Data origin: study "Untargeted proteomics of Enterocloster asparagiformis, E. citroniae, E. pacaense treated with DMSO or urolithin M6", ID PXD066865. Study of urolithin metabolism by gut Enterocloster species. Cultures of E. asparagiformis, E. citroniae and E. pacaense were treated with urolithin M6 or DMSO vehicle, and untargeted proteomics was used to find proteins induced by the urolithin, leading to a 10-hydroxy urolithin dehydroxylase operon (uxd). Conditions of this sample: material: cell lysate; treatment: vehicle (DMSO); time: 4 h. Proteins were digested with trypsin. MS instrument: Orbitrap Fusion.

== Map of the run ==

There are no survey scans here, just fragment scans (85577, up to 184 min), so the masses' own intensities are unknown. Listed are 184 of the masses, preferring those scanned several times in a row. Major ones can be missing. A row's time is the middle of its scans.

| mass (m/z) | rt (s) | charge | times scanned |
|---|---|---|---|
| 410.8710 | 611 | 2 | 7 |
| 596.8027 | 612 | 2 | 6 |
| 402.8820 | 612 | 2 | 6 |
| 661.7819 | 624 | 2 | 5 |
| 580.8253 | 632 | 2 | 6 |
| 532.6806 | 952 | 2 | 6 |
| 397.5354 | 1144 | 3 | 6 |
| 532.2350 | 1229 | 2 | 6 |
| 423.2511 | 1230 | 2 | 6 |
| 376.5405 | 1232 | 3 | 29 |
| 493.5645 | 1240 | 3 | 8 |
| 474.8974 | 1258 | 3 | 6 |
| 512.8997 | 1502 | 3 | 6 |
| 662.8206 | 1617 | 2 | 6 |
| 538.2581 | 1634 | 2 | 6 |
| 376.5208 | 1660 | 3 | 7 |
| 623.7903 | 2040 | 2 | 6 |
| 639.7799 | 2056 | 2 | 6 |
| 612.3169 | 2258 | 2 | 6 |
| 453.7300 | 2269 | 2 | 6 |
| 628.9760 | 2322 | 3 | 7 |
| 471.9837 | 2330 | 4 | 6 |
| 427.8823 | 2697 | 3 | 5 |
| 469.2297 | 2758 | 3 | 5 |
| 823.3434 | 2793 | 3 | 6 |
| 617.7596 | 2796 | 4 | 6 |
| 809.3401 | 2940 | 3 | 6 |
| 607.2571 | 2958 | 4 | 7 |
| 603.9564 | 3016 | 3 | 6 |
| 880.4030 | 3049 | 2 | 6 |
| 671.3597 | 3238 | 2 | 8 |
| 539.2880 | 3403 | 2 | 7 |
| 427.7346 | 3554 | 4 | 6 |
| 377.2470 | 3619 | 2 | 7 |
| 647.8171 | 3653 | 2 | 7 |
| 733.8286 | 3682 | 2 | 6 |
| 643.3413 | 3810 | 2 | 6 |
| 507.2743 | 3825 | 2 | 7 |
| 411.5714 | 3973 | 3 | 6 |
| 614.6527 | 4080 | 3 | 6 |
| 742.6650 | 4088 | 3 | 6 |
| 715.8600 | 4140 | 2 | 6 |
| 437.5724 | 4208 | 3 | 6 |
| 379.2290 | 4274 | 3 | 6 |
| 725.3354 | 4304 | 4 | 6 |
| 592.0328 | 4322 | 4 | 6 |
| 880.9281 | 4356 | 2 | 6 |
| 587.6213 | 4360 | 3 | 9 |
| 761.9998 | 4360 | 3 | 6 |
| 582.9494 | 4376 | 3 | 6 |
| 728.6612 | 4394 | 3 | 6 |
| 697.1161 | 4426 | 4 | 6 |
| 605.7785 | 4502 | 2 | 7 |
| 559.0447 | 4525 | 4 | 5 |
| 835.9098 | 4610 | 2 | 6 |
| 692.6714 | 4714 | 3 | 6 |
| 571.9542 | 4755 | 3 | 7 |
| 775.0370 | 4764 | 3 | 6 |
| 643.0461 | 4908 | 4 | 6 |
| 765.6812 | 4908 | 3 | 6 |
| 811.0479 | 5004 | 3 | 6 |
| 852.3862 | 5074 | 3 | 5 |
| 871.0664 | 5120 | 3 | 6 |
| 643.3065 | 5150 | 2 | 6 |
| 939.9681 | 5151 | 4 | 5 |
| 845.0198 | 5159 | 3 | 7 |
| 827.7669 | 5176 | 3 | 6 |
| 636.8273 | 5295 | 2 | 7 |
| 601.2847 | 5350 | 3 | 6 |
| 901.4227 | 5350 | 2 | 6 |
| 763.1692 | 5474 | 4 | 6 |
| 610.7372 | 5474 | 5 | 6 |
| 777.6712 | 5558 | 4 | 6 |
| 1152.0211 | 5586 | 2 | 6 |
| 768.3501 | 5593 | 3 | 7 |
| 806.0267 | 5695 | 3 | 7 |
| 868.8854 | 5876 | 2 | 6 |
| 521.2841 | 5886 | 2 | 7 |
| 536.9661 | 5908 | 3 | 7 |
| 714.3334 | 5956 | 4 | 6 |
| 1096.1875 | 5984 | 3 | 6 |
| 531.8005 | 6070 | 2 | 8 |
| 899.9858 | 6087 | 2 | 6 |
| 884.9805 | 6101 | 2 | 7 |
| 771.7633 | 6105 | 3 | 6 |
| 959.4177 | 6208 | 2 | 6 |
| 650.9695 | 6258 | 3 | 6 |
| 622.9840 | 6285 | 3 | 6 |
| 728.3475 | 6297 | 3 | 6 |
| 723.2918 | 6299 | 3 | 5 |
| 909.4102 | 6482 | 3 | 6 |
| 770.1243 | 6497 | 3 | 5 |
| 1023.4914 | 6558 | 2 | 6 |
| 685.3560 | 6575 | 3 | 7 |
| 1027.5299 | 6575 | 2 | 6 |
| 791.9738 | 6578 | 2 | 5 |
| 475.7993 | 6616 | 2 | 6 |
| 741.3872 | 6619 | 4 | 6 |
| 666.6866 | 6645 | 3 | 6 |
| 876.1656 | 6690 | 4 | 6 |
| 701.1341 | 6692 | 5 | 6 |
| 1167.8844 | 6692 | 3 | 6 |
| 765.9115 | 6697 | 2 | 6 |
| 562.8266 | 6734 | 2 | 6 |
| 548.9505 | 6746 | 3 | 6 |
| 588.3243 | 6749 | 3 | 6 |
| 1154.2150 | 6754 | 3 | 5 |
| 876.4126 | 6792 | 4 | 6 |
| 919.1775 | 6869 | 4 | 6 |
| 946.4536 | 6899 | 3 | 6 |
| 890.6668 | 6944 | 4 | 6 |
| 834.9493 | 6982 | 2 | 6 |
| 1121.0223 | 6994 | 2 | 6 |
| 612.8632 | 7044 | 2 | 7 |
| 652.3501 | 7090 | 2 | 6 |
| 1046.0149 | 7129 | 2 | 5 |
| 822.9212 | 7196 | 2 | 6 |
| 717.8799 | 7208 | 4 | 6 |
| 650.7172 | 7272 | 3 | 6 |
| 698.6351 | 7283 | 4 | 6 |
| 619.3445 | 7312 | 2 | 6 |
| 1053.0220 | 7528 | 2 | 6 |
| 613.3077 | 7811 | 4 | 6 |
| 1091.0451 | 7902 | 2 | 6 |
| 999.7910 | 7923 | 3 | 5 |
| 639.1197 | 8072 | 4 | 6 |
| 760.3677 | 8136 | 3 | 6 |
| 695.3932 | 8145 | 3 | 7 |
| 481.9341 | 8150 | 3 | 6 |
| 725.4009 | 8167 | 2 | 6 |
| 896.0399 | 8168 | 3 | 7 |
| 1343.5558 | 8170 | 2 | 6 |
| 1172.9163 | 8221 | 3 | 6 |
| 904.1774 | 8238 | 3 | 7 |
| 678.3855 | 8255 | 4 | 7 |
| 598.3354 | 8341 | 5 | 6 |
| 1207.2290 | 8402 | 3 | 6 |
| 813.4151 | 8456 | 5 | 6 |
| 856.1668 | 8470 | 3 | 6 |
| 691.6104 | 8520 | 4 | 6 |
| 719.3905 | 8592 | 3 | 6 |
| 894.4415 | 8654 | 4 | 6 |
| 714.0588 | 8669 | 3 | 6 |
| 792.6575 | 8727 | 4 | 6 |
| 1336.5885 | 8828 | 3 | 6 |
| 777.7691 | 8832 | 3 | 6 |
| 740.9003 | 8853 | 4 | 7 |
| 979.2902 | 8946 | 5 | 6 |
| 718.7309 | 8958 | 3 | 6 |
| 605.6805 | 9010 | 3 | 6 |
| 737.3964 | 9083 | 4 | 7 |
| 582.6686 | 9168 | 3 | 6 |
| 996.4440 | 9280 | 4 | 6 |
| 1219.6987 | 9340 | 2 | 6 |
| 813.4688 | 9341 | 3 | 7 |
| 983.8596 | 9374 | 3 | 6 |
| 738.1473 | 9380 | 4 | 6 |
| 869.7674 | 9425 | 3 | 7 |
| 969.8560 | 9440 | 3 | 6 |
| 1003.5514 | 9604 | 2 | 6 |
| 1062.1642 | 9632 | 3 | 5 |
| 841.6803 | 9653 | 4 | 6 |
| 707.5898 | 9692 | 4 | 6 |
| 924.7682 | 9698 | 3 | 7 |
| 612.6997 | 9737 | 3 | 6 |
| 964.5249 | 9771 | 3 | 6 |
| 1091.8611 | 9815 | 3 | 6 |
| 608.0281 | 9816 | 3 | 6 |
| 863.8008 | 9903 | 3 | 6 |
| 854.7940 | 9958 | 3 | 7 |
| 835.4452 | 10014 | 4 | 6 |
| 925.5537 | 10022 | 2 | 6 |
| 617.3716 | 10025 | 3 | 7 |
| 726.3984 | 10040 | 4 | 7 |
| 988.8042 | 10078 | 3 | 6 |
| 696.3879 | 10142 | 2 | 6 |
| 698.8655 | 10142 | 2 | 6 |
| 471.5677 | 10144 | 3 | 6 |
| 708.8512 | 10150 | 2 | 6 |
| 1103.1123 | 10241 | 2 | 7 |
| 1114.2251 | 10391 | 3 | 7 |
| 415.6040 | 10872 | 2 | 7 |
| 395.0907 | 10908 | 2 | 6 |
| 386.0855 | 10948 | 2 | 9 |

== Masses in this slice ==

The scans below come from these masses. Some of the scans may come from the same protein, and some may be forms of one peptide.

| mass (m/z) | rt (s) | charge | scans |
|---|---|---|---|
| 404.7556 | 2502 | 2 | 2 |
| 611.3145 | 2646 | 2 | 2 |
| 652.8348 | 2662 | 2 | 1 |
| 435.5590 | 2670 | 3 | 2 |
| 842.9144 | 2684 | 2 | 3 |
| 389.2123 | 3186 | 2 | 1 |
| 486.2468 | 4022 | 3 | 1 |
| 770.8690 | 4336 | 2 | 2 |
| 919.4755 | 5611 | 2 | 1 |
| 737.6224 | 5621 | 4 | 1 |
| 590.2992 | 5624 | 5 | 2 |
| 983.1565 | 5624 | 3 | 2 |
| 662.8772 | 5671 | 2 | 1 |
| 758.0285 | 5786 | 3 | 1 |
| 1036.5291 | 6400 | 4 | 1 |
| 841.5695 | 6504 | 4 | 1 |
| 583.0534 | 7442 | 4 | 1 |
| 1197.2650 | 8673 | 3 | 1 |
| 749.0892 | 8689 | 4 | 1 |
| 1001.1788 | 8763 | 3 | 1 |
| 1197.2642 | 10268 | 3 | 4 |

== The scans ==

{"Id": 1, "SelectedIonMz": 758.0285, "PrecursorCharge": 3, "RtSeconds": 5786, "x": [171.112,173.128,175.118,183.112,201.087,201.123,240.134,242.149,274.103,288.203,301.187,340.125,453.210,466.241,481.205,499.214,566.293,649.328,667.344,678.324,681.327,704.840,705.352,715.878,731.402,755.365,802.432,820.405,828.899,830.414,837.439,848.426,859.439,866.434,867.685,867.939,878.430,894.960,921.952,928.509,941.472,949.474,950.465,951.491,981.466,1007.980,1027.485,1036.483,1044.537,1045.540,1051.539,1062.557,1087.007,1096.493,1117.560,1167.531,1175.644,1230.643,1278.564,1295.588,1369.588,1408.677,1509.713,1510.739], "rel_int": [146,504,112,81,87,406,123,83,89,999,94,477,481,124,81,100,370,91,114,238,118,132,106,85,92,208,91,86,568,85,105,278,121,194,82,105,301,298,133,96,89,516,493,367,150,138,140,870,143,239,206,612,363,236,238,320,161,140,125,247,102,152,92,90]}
Fragment assignments: 173.128 [a2] | 175.118 [y1] | 183.112 [b2-H2O] | 201.123 [b2] | 240.134 [b3-H2O] | 242.149 [int. LQ] | 274.103 [int. TGD] | 288.203 [y2] | 499.214 [b6-H2O] | 566.293 [y4] | 681.327 [y5] | 704.840 [y12++] | 755.365 [y13++] | 828.899 [y14++] | 848.426 [y7-H2O] | 866.434 [y7] | 878.430 [y15++] | 921.952 [y16++] | 950.465 [y17++] | 981.466 [y8] | 1007.980 [y18++] | 1027.485 [y19-H2O++] | 1036.483 [y19++] | 1087.007 [y20++] | 1096.493 [y9] | 1167.531 [y10] | 1278.564 [y11-NH3] | 1295.588 [y11] | 1408.677 [y12] | 1509.713 [y13]
Candidates, best first: {"VTGDGSVFTLQADDGKDYDIR": 0.99}
From: DUF5666 domain-containing protein (ABID13_001779, A0AA41FKW4, Enterocloster citroniae)

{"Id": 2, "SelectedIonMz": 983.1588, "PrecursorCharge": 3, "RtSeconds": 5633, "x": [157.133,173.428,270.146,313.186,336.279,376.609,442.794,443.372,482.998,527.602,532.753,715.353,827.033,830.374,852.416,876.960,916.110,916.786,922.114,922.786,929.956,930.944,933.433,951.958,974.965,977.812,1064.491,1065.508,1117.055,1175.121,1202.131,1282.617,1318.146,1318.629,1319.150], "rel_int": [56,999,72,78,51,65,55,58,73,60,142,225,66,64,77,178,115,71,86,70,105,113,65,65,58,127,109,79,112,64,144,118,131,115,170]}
Fragment assignments: 157.133 [a2] | 313.186 [b3] | 532.753 [y9++] | 715.353 [b7] | 830.374 [y7] | 852.416 [y15++] | 1064.491 [y9] | 1117.055 [b21++] | 1202.131 [y22++] | 1282.617 [y23++] | 1318.146 [y24++]
Candidates, best first: {"ALQAC[+58.0055]GLEVTSIKDVTPVPHN[+0.9840]GC[+58.0055]RPPK": 0.90}
From: Small ribosomal subunit protein uS11 (rpsK, A0A3E2V8I6, Enterocloster citroniae)

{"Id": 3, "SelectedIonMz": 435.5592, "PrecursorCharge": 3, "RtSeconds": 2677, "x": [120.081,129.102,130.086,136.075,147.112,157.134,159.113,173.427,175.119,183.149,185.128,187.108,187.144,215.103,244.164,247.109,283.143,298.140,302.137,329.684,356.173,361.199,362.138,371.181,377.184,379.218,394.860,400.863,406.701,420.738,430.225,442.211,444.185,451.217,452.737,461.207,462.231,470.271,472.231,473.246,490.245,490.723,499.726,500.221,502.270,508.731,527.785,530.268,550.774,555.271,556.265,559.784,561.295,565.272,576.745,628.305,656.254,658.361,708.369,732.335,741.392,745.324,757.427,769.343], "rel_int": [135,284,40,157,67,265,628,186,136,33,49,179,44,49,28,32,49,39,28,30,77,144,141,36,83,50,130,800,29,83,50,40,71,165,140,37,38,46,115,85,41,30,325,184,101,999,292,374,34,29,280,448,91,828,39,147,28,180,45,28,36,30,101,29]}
Fragment assignments: 159.113 [a2] | 175.119 [y1] | 187.108 [b2] | 302.137 [b3] | 329.684 [y7++] | 362.138 [int. DVM[+15.9949]] | 379.218 [y8++] | 420.738 [y9-CH4SO++] | 452.737 [y9++] | 461.207 [int. VDVM[+15.9949]] | 470.271 [y10-CH4SO++] | 473.246 [y5] | 502.270 [y10++] | 527.785 [y11-CH4SO++] | 530.268 [y6] | 550.774 [y11-H2O++] | 559.784 [y11++] | 658.361 [y7] | 757.427 [y8]
Candidates, best first: {"SVDVM[+15.9949]VKGPGSGR": 0.99}
From: Small ribosomal subunit protein uS11 (rpsK, A0A3E2V8I6, Enterocloster citroniae)

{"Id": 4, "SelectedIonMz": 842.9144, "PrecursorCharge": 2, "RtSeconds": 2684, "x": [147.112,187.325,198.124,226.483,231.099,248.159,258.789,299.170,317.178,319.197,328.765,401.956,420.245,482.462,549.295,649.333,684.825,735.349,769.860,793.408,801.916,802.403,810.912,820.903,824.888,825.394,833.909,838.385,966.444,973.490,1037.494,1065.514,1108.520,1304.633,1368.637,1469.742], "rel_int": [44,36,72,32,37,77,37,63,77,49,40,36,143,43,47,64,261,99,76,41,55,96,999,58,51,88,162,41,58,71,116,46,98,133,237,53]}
Fragment assignments: 147.112 [y1] | 198.124 [b2-H2O] | 231.099 [int. ET] | 248.159 [y2] | 299.170 [b3-H2O] | 317.178 [b3] | 319.197 [y3] | 420.245 [y4] | 549.295 [y5] | 684.825 [y13++] | 735.349 [y14++] | 769.860 [b15++] | 810.912 [prec-CH4SO++] | 833.909 [prec-H2O++] | 838.385 [y8] | 966.444 [y9] | 973.490 [y10-CH4SO] | 1037.494 [y10] | 1065.514 [b10] | 1108.520 [y11] | 1368.637 [y13]
Candidates, best first: {"KSTPYAAQM[+15.9949]AAETATK": 0.99}
From: Small ribosomal subunit protein uS11 (rpsK, A0A3E2V8I6, Enterocloster citroniae)

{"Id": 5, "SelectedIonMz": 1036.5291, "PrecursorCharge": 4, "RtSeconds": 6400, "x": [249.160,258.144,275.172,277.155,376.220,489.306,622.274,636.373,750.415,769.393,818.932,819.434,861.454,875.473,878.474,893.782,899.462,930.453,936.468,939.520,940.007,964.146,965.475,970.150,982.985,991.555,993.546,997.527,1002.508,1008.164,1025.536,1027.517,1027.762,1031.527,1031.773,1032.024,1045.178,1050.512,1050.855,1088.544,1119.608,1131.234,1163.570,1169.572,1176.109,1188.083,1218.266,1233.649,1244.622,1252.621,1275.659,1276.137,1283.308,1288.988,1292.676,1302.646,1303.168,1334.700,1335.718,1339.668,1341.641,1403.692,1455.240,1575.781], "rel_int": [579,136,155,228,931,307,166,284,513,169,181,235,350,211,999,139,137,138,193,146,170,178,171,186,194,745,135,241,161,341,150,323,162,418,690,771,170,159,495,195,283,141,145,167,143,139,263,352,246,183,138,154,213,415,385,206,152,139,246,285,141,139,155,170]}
Fragment assignments: no ion series assigned
Candidates, best first: no peptide assigned

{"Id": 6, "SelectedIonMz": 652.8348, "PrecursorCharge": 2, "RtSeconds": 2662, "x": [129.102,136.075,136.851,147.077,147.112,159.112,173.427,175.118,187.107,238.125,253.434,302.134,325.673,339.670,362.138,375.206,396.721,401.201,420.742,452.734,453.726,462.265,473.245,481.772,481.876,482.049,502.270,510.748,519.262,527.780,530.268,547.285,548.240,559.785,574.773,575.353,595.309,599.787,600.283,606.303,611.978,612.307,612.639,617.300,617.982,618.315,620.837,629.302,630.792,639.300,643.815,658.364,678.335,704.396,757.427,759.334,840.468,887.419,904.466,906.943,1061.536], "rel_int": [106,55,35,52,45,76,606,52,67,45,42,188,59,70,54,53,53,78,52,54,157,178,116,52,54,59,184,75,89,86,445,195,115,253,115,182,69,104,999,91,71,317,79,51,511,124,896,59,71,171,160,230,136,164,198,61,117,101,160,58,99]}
The same neutral mass as scan 3, in a different charge state and at about the same time. Shared peaks include that scan's y1, y5, y6, y7, y8, y9++, y10++ and y11++.
Fragment assignments: 159.112 [a2] | 175.118 [y1] | 187.107 [b2] | 302.134 [b3] | 362.138 [int. DVM[+15.9949]] | 375.206 [int. M[+15.9949]VK] | 401.201 [b4] | 452.734 [y9++] | 473.245 [y5] | 502.270 [y10++] | 530.268 [y6] | 548.240 [b5] | 559.785 [y11++] | 620.837 [prec-CH4SO++] | 629.302 [b6-H2O] | 658.364 [y7] | 757.427 [y8] | 840.468 [y9-CH4SO] | 904.466 [y9]
Candidates, best first: {"SVDVM[+15.9949]VKGPGSGR": 0.99}
From: Small ribosomal subunit protein uS11 (rpsK, A0A3E2V8I6, Enterocloster citroniae)

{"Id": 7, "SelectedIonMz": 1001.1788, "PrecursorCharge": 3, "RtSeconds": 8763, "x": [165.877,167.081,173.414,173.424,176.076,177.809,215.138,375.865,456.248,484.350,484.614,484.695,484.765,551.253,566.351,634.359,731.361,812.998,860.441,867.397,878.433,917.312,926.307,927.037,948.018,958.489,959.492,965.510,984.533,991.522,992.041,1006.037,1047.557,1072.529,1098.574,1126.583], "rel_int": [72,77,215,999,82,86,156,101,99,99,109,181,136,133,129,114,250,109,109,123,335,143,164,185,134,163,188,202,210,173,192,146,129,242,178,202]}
Fragment assignments: no ion series assigned
Candidates, best first: no peptide assigned

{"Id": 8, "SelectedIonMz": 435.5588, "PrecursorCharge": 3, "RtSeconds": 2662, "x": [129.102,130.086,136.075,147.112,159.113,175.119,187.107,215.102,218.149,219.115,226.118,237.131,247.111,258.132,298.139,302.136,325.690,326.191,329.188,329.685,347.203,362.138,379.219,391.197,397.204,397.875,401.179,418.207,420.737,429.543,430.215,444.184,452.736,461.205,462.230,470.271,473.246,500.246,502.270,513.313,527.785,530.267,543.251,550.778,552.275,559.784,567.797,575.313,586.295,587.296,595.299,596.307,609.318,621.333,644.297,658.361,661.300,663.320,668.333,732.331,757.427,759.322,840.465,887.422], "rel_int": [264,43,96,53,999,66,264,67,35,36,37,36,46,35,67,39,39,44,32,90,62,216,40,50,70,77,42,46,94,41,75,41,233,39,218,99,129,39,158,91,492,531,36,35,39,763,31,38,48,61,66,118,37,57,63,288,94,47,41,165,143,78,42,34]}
The same neutral mass as scan 6, in a different charge state and at about the same time. Recurring here: that scan's y1, y5, y6, y7, y8, y9++, y10++ and y11++.
Fragment assignments: 159.113 [a2] | 175.119 [y1] | 187.107 [b2] | 215.102 [int. VD] | 219.115 [int. VM[+15.9949]-CO] | 247.111 [int. VM[+15.9949]] | 302.136 [b3] | 329.685 [y7++] | 362.138 [int. DVM[+15.9949]] | 379.219 [y8++] | 420.737 [y9-CH4SO++] | 452.736 [y9++] | 461.205 [int. VDVM[+15.9949]] | 470.271 [y10-CH4SO++] | 473.246 [y5] | 502.270 [y10++] | 527.785 [y11-CH4SO++] | 530.267 [y6] | 550.778 [y11-H2O++] | 559.784 [y11++] | 609.318 [y12++] | 658.361 [y7] | 757.427 [y8] | 840.465 [y9-CH4SO]
Candidates, best first: {"SVDVM[+15.9949]VKGPGSGR": 0.99}
From: Small ribosomal subunit protein uS11 (rpsK, A0A3E2V8I6, Enterocloster citroniae)

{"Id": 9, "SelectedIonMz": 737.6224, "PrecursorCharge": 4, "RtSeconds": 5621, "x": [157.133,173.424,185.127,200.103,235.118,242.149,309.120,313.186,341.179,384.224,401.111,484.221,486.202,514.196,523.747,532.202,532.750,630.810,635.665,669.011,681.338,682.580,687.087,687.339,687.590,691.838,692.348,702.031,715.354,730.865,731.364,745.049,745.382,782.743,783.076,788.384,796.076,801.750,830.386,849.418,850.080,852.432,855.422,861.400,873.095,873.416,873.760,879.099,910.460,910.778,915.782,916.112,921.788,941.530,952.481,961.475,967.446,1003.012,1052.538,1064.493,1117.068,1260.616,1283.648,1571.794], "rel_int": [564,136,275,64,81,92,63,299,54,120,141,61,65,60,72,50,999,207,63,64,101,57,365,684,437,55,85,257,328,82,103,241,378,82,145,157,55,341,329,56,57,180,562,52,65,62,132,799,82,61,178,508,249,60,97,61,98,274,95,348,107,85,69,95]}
The same neutral mass as scan 2, at another charge and at about the same time. Recurring here: scan 2's b3, b7, b21++, y7, y9, y9++ and y15++.
Fragment assignments: 157.133 [a2] | 185.127 [b2] | 200.103 [int. QA] | 235.118 [int. PH] | 242.149 [int. LQ] | 313.186 [b3] | 384.224 [b4] | 484.221 [y8++] | 532.750 [y9++] | 630.810 [y11++] | 669.011 [y18+++] | 681.338 [y12++] | 702.031 [y19+++] | 715.354 [b7] | 730.865 [y13++] | 731.364 [y13++ isotope] | 745.049 [b21+++] | 745.382 [b21+++ isotope] | 782.743 [y21+++] | 783.076 [y21+++ isotope] | 788.384 [y14++] | 801.750 [y22+++] | 830.386 [y7] | 852.432 [y15++] | 855.422 [y23+++] | 879.099 [y24+++] | 921.788 [y25+++] | 952.481 [y17++] | 967.446 [y8] | 1003.012 [y18++] | 1052.538 [y19++] | 1064.493 [y9] | 1117.068 [b21++] | 1260.616 [y11]
Candidates, best first: {"ALQAC[+58.0055]GLEVTSIKDVTPVPHN[+0.9840]GC[+58.0055]RPPK": 0.90}
From: Small ribosomal subunit protein uS11 (rpsK, A0A3E2V8I6, Enterocloster citroniae)

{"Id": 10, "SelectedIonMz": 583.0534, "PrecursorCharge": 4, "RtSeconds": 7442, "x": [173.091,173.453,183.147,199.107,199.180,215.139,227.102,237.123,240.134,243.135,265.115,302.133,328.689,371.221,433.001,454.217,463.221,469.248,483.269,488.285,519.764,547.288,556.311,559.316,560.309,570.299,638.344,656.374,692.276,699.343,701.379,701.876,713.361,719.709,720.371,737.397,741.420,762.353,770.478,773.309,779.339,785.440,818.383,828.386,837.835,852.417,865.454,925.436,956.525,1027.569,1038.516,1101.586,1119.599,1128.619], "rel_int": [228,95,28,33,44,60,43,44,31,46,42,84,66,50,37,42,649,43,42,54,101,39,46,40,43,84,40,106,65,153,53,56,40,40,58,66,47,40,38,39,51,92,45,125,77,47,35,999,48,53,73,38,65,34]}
Fragment assignments: 173.091 [b2] | 199.107 [int. PE-CO] | 215.139 [int. EI-CO] | 227.102 [int. PE] | 243.135 [int. EI] | 302.133 [b3] | 454.217 [y8-H2O++] | 463.221 [y8++] | 469.248 [y4] | 519.764 [y9++] | 570.299 [y5] | 699.343 [y6] | 719.709 [y18+++] | 785.440 [b7] | 828.386 [y7] | 925.436 [y8] | 1027.569 [b9] | 1038.516 [y9] | 1128.619 [b10]
Candidates, best first: {"TAEIEKLIETYLPEETGHQK": 0.99}
From: Farnesyl diphosphate synthase (ABID13_000695, A0A3E2VIP2, Enterocloster citroniae)

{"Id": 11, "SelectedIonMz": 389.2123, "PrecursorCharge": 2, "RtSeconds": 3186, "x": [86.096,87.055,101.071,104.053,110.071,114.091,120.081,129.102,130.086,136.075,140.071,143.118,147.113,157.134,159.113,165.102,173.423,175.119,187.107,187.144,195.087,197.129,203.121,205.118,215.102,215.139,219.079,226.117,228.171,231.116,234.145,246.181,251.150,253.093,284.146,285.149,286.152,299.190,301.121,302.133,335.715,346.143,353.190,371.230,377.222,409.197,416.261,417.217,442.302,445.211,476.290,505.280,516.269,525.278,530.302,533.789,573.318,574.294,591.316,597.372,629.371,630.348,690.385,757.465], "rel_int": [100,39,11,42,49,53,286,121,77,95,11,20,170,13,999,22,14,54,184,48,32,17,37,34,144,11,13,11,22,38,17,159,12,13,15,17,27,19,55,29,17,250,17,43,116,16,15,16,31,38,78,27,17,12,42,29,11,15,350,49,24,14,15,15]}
Against scan 6, this peptide measures about 527.24 Da lighter. The peaks in common include that scan's b2 and b3. Moved by the same mass: scan 6's y9 to 377.222 (y3 here).
Fragment assignments: 104.053 [imm(M)] | 129.102 [y1-H2O] | 130.086 [y1-NH3] | 147.113 [y1] | 159.113 [a2] | 187.107 [b2] | 203.121 [int. VM-CO] | 215.102 [int. VD] | 228.171 [y2-H2O] | 231.116 [int. VM] | 246.181 [y2] | 302.133 [b3] | 346.143 [int. DVM] | 377.222 [y3] | 445.211 [int. VDVM] | 476.290 [y4] | 574.294 [y5-NH3] | 591.316 [y5] | 690.385 [y6]
Candidates, best first: {"SVDVMVK": 0.99}
From: Small ribosomal subunit protein uS11 (rpsK, A0A3E2V8I6, Enterocloster citroniae)

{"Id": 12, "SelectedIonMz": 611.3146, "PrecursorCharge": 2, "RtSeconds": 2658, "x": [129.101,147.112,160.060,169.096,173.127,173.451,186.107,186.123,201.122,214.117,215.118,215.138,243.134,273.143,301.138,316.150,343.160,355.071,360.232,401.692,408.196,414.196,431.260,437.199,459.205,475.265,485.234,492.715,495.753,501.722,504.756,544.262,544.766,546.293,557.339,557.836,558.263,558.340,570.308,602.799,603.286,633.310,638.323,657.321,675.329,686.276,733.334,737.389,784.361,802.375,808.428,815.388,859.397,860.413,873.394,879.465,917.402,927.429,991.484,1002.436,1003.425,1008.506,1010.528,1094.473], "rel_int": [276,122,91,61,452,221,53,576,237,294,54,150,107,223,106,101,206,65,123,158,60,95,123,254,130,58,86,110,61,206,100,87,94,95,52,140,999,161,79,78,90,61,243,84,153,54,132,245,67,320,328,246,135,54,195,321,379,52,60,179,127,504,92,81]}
Fragment assignments: 129.101 [y1-H2O] | 147.112 [y1] | 186.123 [a2] | 214.117 [b2] | 215.118 [b2 isotope] | 343.160 [b3] | 360.232 [y3] | 414.196 [b4] | 475.265 [y4] | 485.234 [b5] | 495.753 [y9-H2O++] | 504.756 [y9++] | 602.799 [prec-NH3++] | 638.323 [y5] | 737.389 [y6] | 808.428 [y7] | 879.465 [y8] | 991.484 [y9-NH3] | 1008.506 [y9]
Candidates, best first: {"NVEAAVYDGRK": 0.99}
From: NAD(P)/FAD-dependent oxidoreductase (WMQ36_26245, A0ABV1DDK1, Enterocloster hominis)

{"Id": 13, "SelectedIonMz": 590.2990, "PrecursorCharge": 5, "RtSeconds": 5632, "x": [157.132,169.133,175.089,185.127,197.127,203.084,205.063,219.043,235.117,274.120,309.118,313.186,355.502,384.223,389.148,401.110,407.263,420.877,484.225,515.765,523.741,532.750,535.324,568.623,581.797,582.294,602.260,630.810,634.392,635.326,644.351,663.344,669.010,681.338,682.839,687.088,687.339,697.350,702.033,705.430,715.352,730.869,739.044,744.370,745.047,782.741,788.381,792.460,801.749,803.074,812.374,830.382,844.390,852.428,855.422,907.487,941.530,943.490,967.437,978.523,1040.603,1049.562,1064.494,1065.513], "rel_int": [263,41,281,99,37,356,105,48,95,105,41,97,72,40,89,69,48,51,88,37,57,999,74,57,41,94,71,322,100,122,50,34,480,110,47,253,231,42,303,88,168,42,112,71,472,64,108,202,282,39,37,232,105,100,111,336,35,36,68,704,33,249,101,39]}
Same neutral mass as scan 9, at another charge and at about the same time. Recurring here: scan 9's y13++, y14++, y15++, y18+++, y19+++, y21+++, y22+++ and y23+++.
Fragment assignments: 157.132 [a2] | 169.133 [int. PV-CO] | 185.127 [b2] | 197.127 [int. PV] | 219.043 [int. C[+58.0055]G] | 235.117 [int. PH] | 313.186 [b3] | 355.502 [y9+++] | 384.223 [b4] | 420.877 [y11+++] | 484.225 [y8++] | 532.750 [y9++] | 568.623 [y15+++] | 602.260 [b6] | 630.810 [y11++] | 635.326 [y17+++] | 669.010 [y18+++] | 681.338 [y12++] | 702.033 [y19+++] | 715.352 [b7] | 730.869 [y13++] | 744.370 [b14++] | 745.047 [b21+++] | 782.741 [y21+++] | 788.381 [y14++] | 801.749 [y22+++] | 830.382 [y7] | 844.390 [b8] | 852.428 [y15++] | 855.422 [y23+++] | 943.490 [y17-H2O++] | 967.437 [y8] | 1064.494 [y9]
Candidates, best first: {"ALQAC[+58.0055]GLEVTSIKDVTPVPHN[+0.9840]GC[+58.0055]RPPK": 0.90}
From: Small ribosomal subunit protein uS11 (rpsK, A0A3E2V8I6, Enterocloster citroniae)

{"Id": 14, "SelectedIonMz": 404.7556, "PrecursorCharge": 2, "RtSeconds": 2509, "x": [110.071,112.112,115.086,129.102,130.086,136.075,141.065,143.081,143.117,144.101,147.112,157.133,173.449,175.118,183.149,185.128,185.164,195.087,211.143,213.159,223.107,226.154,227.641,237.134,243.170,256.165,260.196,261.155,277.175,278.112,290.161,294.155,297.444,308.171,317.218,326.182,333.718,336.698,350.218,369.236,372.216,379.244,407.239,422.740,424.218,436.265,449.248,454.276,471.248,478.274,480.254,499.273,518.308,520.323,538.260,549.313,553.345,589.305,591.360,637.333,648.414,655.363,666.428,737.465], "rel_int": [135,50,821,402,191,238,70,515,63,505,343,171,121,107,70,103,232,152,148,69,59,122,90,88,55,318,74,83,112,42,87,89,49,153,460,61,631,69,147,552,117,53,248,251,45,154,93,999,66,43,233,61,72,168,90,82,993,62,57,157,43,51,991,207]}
Fragment assignments: 110.071 [imm(H)] | 115.086 [a2] | 129.102 [y1-H2O] | 130.086 [y1-NH3] | 143.081 [b2] | 147.112 [y1] | 157.133 [int. AL-CO] | 185.128 [int. AL] | 185.164 [int. LV-CO] | 195.087 [int. HG] | 213.159 [int. LV] | 227.641 [y4++] | 237.134 [int. VH] | 243.170 [y2-NH3] | 256.165 [b3] | 260.196 [y2] | 277.175 [y5++] | 294.155 [int. VHG] | 308.171 [int. HGL] | 317.218 [y3] | 333.718 [y6++] | 350.218 [int. LVH] | 369.236 [y7++] | 407.239 [int. LVHG] | 436.265 [y4-H2O] | 454.276 [y4] | 549.313 [b6] | 553.345 [y5] | 666.428 [y6] | 737.465 [y7]
Candidates, best first: {"AALVHGLK": 0.99}
From: Small ribosomal subunit protein uS11 (rpsK, A0A3E2V8I6, Enterocloster citroniae)

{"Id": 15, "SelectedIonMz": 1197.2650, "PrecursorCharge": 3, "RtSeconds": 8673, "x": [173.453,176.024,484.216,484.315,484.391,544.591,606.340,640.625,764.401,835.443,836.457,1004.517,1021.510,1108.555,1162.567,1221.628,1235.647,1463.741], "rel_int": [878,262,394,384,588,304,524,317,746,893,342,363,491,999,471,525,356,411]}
Fragment assignments: 606.340 [y6] | 764.401 [y8] | 835.443 [y9] | 1021.510 [y10] | 1108.555 [y11] | 1221.628 [y12] | 1463.741 [y15]
Candidates, best first: {"GQAHIQSSFNNTIVTLTDAQGNALSWASAGGLGFR": 0.60}
From: Small ribosomal subunit protein uS11 (rpsK, A0A3E2V8I6, Enterocloster citroniae), if the peptide is right

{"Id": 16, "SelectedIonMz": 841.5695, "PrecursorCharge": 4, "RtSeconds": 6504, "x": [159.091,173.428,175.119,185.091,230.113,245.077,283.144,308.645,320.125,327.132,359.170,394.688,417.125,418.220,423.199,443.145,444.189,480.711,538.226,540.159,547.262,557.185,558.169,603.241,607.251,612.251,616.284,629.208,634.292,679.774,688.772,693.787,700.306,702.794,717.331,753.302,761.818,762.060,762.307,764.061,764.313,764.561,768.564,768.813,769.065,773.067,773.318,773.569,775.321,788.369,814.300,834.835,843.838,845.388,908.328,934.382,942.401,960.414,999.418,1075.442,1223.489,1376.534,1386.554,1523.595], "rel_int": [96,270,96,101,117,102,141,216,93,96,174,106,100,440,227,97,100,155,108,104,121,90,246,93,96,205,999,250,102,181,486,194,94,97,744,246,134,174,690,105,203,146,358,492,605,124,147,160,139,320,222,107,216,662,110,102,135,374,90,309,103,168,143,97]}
Fragment assignments: no ion series assigned
Candidates, best first: unidentified

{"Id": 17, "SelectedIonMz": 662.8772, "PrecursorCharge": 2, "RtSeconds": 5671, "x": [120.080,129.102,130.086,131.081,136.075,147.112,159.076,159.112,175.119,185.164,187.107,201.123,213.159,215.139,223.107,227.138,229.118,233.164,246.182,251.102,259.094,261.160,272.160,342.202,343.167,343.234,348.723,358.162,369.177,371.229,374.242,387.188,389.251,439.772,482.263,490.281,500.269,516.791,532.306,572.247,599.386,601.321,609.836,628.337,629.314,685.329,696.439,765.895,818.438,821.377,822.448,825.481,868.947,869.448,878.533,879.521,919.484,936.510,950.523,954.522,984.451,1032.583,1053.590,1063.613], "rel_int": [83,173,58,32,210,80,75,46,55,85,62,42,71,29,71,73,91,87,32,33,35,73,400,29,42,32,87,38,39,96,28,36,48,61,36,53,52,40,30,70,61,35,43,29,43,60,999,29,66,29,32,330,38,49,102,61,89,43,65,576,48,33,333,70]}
Fragment assignments: 131.081 [a2] | 159.076 [b2] | 175.119 [y1] | 185.164 [int. IV-CO] | 201.123 [int. VE-CO] | 213.159 [int. IV] | 215.139 [int. IT] | 229.118 [int. VE] | 259.094 [int. EE] | 272.160 [b3] | 342.202 [int. IVE] | 343.234 [a4] | 348.723 [y6++] | 358.162 [int. VEE] | 371.229 [b4] | 389.251 [y3] | 482.263 [b5-H2O] | 500.269 [b5] | 599.386 [y5] | 601.321 [a6] | 629.314 [b6] | 696.439 [y6] | 825.481 [y7] | 936.510 [b9] | 954.522 [y8] | 1053.590 [y9]
Candidates, best first: {"SAIVEEPPITLR": 0.99}
From: DNA mismatch repair protein MutS (CLOSTASPAR_02863, C0D0S6, [Clostridium] asparagiforme)

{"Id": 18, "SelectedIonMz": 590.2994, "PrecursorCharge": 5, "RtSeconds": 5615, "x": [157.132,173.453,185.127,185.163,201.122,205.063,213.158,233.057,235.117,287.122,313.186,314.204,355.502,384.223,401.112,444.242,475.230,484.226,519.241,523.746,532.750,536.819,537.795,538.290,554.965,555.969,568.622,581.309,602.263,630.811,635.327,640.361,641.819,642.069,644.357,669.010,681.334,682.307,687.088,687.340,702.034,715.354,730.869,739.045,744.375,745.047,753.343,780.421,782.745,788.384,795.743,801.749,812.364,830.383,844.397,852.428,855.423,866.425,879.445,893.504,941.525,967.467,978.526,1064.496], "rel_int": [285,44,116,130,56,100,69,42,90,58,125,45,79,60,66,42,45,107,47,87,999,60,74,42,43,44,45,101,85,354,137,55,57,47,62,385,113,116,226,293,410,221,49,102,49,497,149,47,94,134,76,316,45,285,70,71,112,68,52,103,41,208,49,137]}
Same neutral mass as scan 9, in a different charge state and at about the same time. The peaks in common include that scan's y13++, y14++, y15++, y18+++, y19+++, y21+++, y22+++ and y23+++.
Fragment assignments: 157.132 [a2] | 185.127 [b2] | 201.122 [int. VT] | 205.063 [int. AC[+58.0055]-CO] | 233.057 [int. AC[+58.0055]] | 235.117 [int. PH] | 313.186 [b3] | 355.502 [y9+++] | 384.223 [b4] | 444.242 [int. SIKD] | 484.226 [y8++] | 532.750 [y9++] | 568.622 [y15+++] | 602.263 [b6] | 630.811 [y11++] | 635.327 [y17+++] | 669.010 [y18+++] | 681.334 [y12++] | 702.034 [y19+++] | 730.869 [y13++] | 744.375 [b14++] | 745.047 [b21+++] | 782.745 [y21+++] | 788.384 [y14++] | 801.749 [y22+++] | 830.383 [y7] | 844.397 [b8] | 852.428 [y15++] | 855.423 [y23+++] | 1064.496 [y9]
Candidates, best first: {"ALQAC[+58.0055]GLEVTSIKDVTPVPHN[+0.9840]GC[+58.0055]RPPK": 0.90}
From: Small ribosomal subunit protein uS11 (rpsK, A0A3E2V8I6, Enterocloster citroniae)

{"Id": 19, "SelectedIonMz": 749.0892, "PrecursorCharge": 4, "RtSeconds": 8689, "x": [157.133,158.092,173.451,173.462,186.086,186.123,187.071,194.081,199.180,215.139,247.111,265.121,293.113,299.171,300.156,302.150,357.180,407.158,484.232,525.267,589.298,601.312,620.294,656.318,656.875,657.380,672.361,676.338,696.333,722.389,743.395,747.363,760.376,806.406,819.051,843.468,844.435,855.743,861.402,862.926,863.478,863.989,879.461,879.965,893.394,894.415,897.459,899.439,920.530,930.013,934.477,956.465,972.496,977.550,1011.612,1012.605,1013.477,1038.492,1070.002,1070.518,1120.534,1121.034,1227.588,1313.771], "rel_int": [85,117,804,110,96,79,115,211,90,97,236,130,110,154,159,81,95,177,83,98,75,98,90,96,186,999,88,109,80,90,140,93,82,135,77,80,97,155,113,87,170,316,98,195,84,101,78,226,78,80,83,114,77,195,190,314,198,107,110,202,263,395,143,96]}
Fragment assignments: no ion series assigned
Candidates, best first: unassigned

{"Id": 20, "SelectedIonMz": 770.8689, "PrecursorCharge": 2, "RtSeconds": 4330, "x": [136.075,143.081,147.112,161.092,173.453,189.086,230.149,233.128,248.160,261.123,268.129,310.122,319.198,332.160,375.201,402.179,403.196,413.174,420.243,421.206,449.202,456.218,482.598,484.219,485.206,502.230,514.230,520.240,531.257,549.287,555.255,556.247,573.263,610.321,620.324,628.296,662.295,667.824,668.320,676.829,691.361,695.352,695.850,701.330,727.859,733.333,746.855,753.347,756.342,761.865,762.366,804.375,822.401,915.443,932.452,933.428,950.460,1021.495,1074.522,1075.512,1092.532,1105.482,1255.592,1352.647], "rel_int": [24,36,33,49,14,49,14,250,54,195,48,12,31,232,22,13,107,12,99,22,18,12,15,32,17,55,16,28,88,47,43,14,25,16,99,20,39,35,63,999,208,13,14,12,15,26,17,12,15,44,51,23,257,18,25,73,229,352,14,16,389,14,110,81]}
Compared with scan 4, the neutral mass is about 144.09 Da lighter. Shared peaks include scan 4's y1, y2, y3, y4 and y5.
Fragment assignments: 136.075 [imm(Y)] | 143.081 [int. AA] | 147.112 [y1] | 161.092 [a2] | 189.086 [b2] | 230.149 [y2-H2O] | 233.128 [int. PY-CO] | 248.160 [y2] | 261.123 [int. PY] | 268.129 [b3-H2O] | 319.198 [y3] | 332.160 [int. PYA] | 402.179 [int. AAQM] | 403.196 [int. PYAA] | 420.243 [y4] | 421.206 [a4] | 449.202 [b4] | 502.230 [b5-H2O] | 520.240 [b5] | 531.257 [int. PYAAQ] | 549.287 [y5] | 573.263 [b6-H2O] | 620.324 [y6] | 628.296 [y12++] | 662.295 [int. PYAAQM] | 667.824 [y13-H2O++] | 668.320 [y13-NH3++] | 676.829 [y13++] | 691.361 [y7] | 701.330 [b7-H2O] | 761.865 [prec-H2O++] | 762.366 [prec-H2O++ isotope] | 822.401 [y8] | 932.452 [y9-H2O] | 933.428 [y9-NH3] | 950.460 [y9] | 1021.495 [y10] | 1074.522 [y11-H2O] | 1075.512 [y11-NH3] | 1092.532 [y11] | 1255.592 [y12] | 1352.647 [y13]
Candidates, best first: {"STPYAAQMAAETATK": 0.99}
From: Small ribosomal subunit protein uS11 (rpsK, A0A3E2V8I6, Enterocloster citroniae)

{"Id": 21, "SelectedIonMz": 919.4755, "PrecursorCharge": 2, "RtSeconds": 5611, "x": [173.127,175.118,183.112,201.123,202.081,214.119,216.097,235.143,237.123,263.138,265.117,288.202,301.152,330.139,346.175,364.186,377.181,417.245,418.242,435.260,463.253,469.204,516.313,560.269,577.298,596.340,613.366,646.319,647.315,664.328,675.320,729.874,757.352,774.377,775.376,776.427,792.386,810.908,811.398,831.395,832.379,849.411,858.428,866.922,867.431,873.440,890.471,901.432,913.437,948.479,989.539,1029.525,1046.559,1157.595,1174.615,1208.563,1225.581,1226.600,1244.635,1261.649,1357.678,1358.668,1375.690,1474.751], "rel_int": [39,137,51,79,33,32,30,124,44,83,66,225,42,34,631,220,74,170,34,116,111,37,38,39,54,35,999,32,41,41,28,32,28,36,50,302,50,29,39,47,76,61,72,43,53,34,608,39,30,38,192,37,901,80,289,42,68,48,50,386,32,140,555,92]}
Fragment assignments: 173.127 [a2] | 175.118 [y1] | 183.112 [b2-H2O] | 201.123 [b2] | 202.081 [int. NS] | 214.119 [int. VN] | 216.097 [int. SQ] | 235.143 [int. YV-CO] | 237.123 [int. TY-CO] | 263.138 [int. YV] | 265.117 [int. TY] | 288.202 [y2] | 301.152 [int. VNS] | 330.139 [int. NSQ] | 346.175 [b3-H2O] | 364.186 [b3] | 377.181 [int. YVN] | 417.245 [y3] | 435.260 [a4] | 463.253 [b4] | 516.313 [y4] | 560.269 [b5-NH3] | 577.298 [b5] | 596.340 [y5-NH3] | 613.366 [y5] | 646.319 [b6-H2O] | 664.328 [b6] | 774.377 [b7-H2O] | 776.427 [y6] | 792.386 [b7] | 810.908 [y14-NH3++] | 831.395 [b8-H2O] | 832.379 [b8-NH3] | 849.411 [b8] | 873.440 [y7-NH3] | 890.471 [y7] | 948.479 [b9] | 989.539 [y8] | 1029.525 [y9-NH3] | 1046.559 [y9] | 1157.595 [y10-NH3] | 1174.615 [y10] | 1208.563 [b11-NH3] | 1225.581 [b11] | 1261.649 [y11] | 1357.678 [y12-H2O] | 1358.668 [y12-NH3] | 1375.690 [y12] | 1474.751 [y13]
Candidates, best first: {"VTYVNSQGVNYPVEIR": 0.99}
From: DUF5666 domain-containing protein (ABID13_001779, A0AA41FKW4, Enterocloster citroniae)

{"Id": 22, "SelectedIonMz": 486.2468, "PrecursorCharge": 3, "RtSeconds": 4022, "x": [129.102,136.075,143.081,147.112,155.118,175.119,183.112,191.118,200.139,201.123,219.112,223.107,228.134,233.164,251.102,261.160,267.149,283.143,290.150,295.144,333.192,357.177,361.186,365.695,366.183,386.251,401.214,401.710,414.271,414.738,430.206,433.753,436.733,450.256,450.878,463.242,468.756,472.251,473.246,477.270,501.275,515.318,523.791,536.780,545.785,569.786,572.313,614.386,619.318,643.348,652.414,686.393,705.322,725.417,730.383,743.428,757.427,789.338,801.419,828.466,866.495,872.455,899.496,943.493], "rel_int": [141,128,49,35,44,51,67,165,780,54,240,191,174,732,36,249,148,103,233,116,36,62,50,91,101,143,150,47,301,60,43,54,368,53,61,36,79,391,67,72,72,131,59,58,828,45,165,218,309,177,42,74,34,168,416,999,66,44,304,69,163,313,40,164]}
Fragment assignments: no ion series assigned
Candidates, best first: unknown
Seems to contain ions of: NIEVTPGLK, charge 2, m/z 485.78; its peaks: 147.112 [y1] | 228.134 [b2] | 357.177 [b3] | 414.271 [y4] | 515.318 [y5] | 614.386 [y6] | 743.428 [y7]

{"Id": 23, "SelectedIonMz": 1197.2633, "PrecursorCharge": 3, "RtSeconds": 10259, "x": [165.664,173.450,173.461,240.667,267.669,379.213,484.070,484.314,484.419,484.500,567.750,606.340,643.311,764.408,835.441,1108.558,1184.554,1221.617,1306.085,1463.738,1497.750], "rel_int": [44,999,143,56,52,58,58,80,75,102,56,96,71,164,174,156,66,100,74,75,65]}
Fragment assignments: 379.213 [y3] | 606.340 [y6] | 643.311 [b12++] | 764.408 [y8] | 835.441 [y9] | 1108.558 [y11] | 1184.554 [b11] | 1221.617 [y12] | 1463.738 [y15] | 1497.750 [b14]
Candidates, best first: {"GQAHIQSSFNNTIVTLTDAQGNALSWASAGGLGFR": 0.90}
From: Small ribosomal subunit protein uS11 (rpsK, A0A3E2V8I6, Enterocloster citroniae)

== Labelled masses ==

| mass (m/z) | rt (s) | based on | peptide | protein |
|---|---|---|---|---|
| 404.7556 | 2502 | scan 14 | AALVHGLK | rpsK |
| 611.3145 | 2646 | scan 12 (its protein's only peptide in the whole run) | NVEAAVYDGRK | NAD(P)/FAD-dependent oxidoreductase (A0ABV1DDK1) (rests on one peptide) |
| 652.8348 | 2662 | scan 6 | SVDVM[+15.9949]VKGPGSGR | rpsK |
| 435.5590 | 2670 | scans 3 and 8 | SVDVM[+15.9949]VKGPGSGR | rpsK |
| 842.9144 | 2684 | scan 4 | KSTPYAAQM[+15.9949]AAETATK | rpsK |
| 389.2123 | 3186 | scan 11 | SVDVMVK | rpsK |
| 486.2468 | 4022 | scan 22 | not assigned | - |
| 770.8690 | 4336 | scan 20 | STPYAAQMAAETATK | rpsK |
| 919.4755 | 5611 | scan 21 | VTYVNSQGVNYPVEIR | DUF5666 domain-containing protein (A0AA41FKW4) |
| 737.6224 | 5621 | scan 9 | ALQAC[+58.0055]GLEVTSIKDVTPVPHN[+0.9840]GC[+58.0055]RPPK | rpsK |
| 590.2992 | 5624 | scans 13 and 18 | ALQAC[+58.0055]GLEVTSIKDVTPVPHN[+0.9840]GC[+58.0055]RPPK | rpsK |
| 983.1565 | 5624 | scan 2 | ALQAC[+58.0055]GLEVTSIKDVTPVPHN[+0.9840]GC[+58.0055]RPPK | rpsK |
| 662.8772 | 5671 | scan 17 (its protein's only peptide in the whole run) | SAIVEEPPITLR | DNA mismatch repair protein MutS (C0D0S6) (rests on one peptide) |
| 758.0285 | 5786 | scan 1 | VTGDGSVFTLQADDGKDYDIR | DUF5666 domain-containing protein (A0AA41FKW4) |
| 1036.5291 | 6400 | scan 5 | not assigned | - |
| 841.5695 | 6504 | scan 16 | not assigned | - |
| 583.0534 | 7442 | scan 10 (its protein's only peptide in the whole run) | TAEIEKLIETYLPEETGHQK | Farnesyl diphosphate synthase (A0A3E2VIP2) (rests on one peptide) |
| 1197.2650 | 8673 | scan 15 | GQAHIQSSFNNTIVTLTDAQGNALSWASAGGLGFR (uncertain) | rpsK, if the peptide is right |
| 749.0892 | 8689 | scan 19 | not assigned | - |
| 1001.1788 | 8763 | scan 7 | not assigned | - |
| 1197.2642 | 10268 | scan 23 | GQAHIQSSFNNTIVTLTDAQGNALSWASAGGLGFR | rpsK |

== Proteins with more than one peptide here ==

- Scans 1 and 21: 2 peptides of DUF5666 domain-containing protein (ABID13_001779, A0AA41FKW4, Enterocloster citroniae). These scans cover residues 79-99 and 194-209 of its 212 residues.
- Scans 2, 3, 4, 6, 8, 9, 11, 13, 14, 18, 20 and 23: 7 peptides of Small ribosomal subunit protein uS11 (rpsK, A0A3E2V8I6, Enterocloster citroniae). These scans cover residues 23-57, 61-97 and 103-129 of its 133 residues. Scan 15 may belong here too.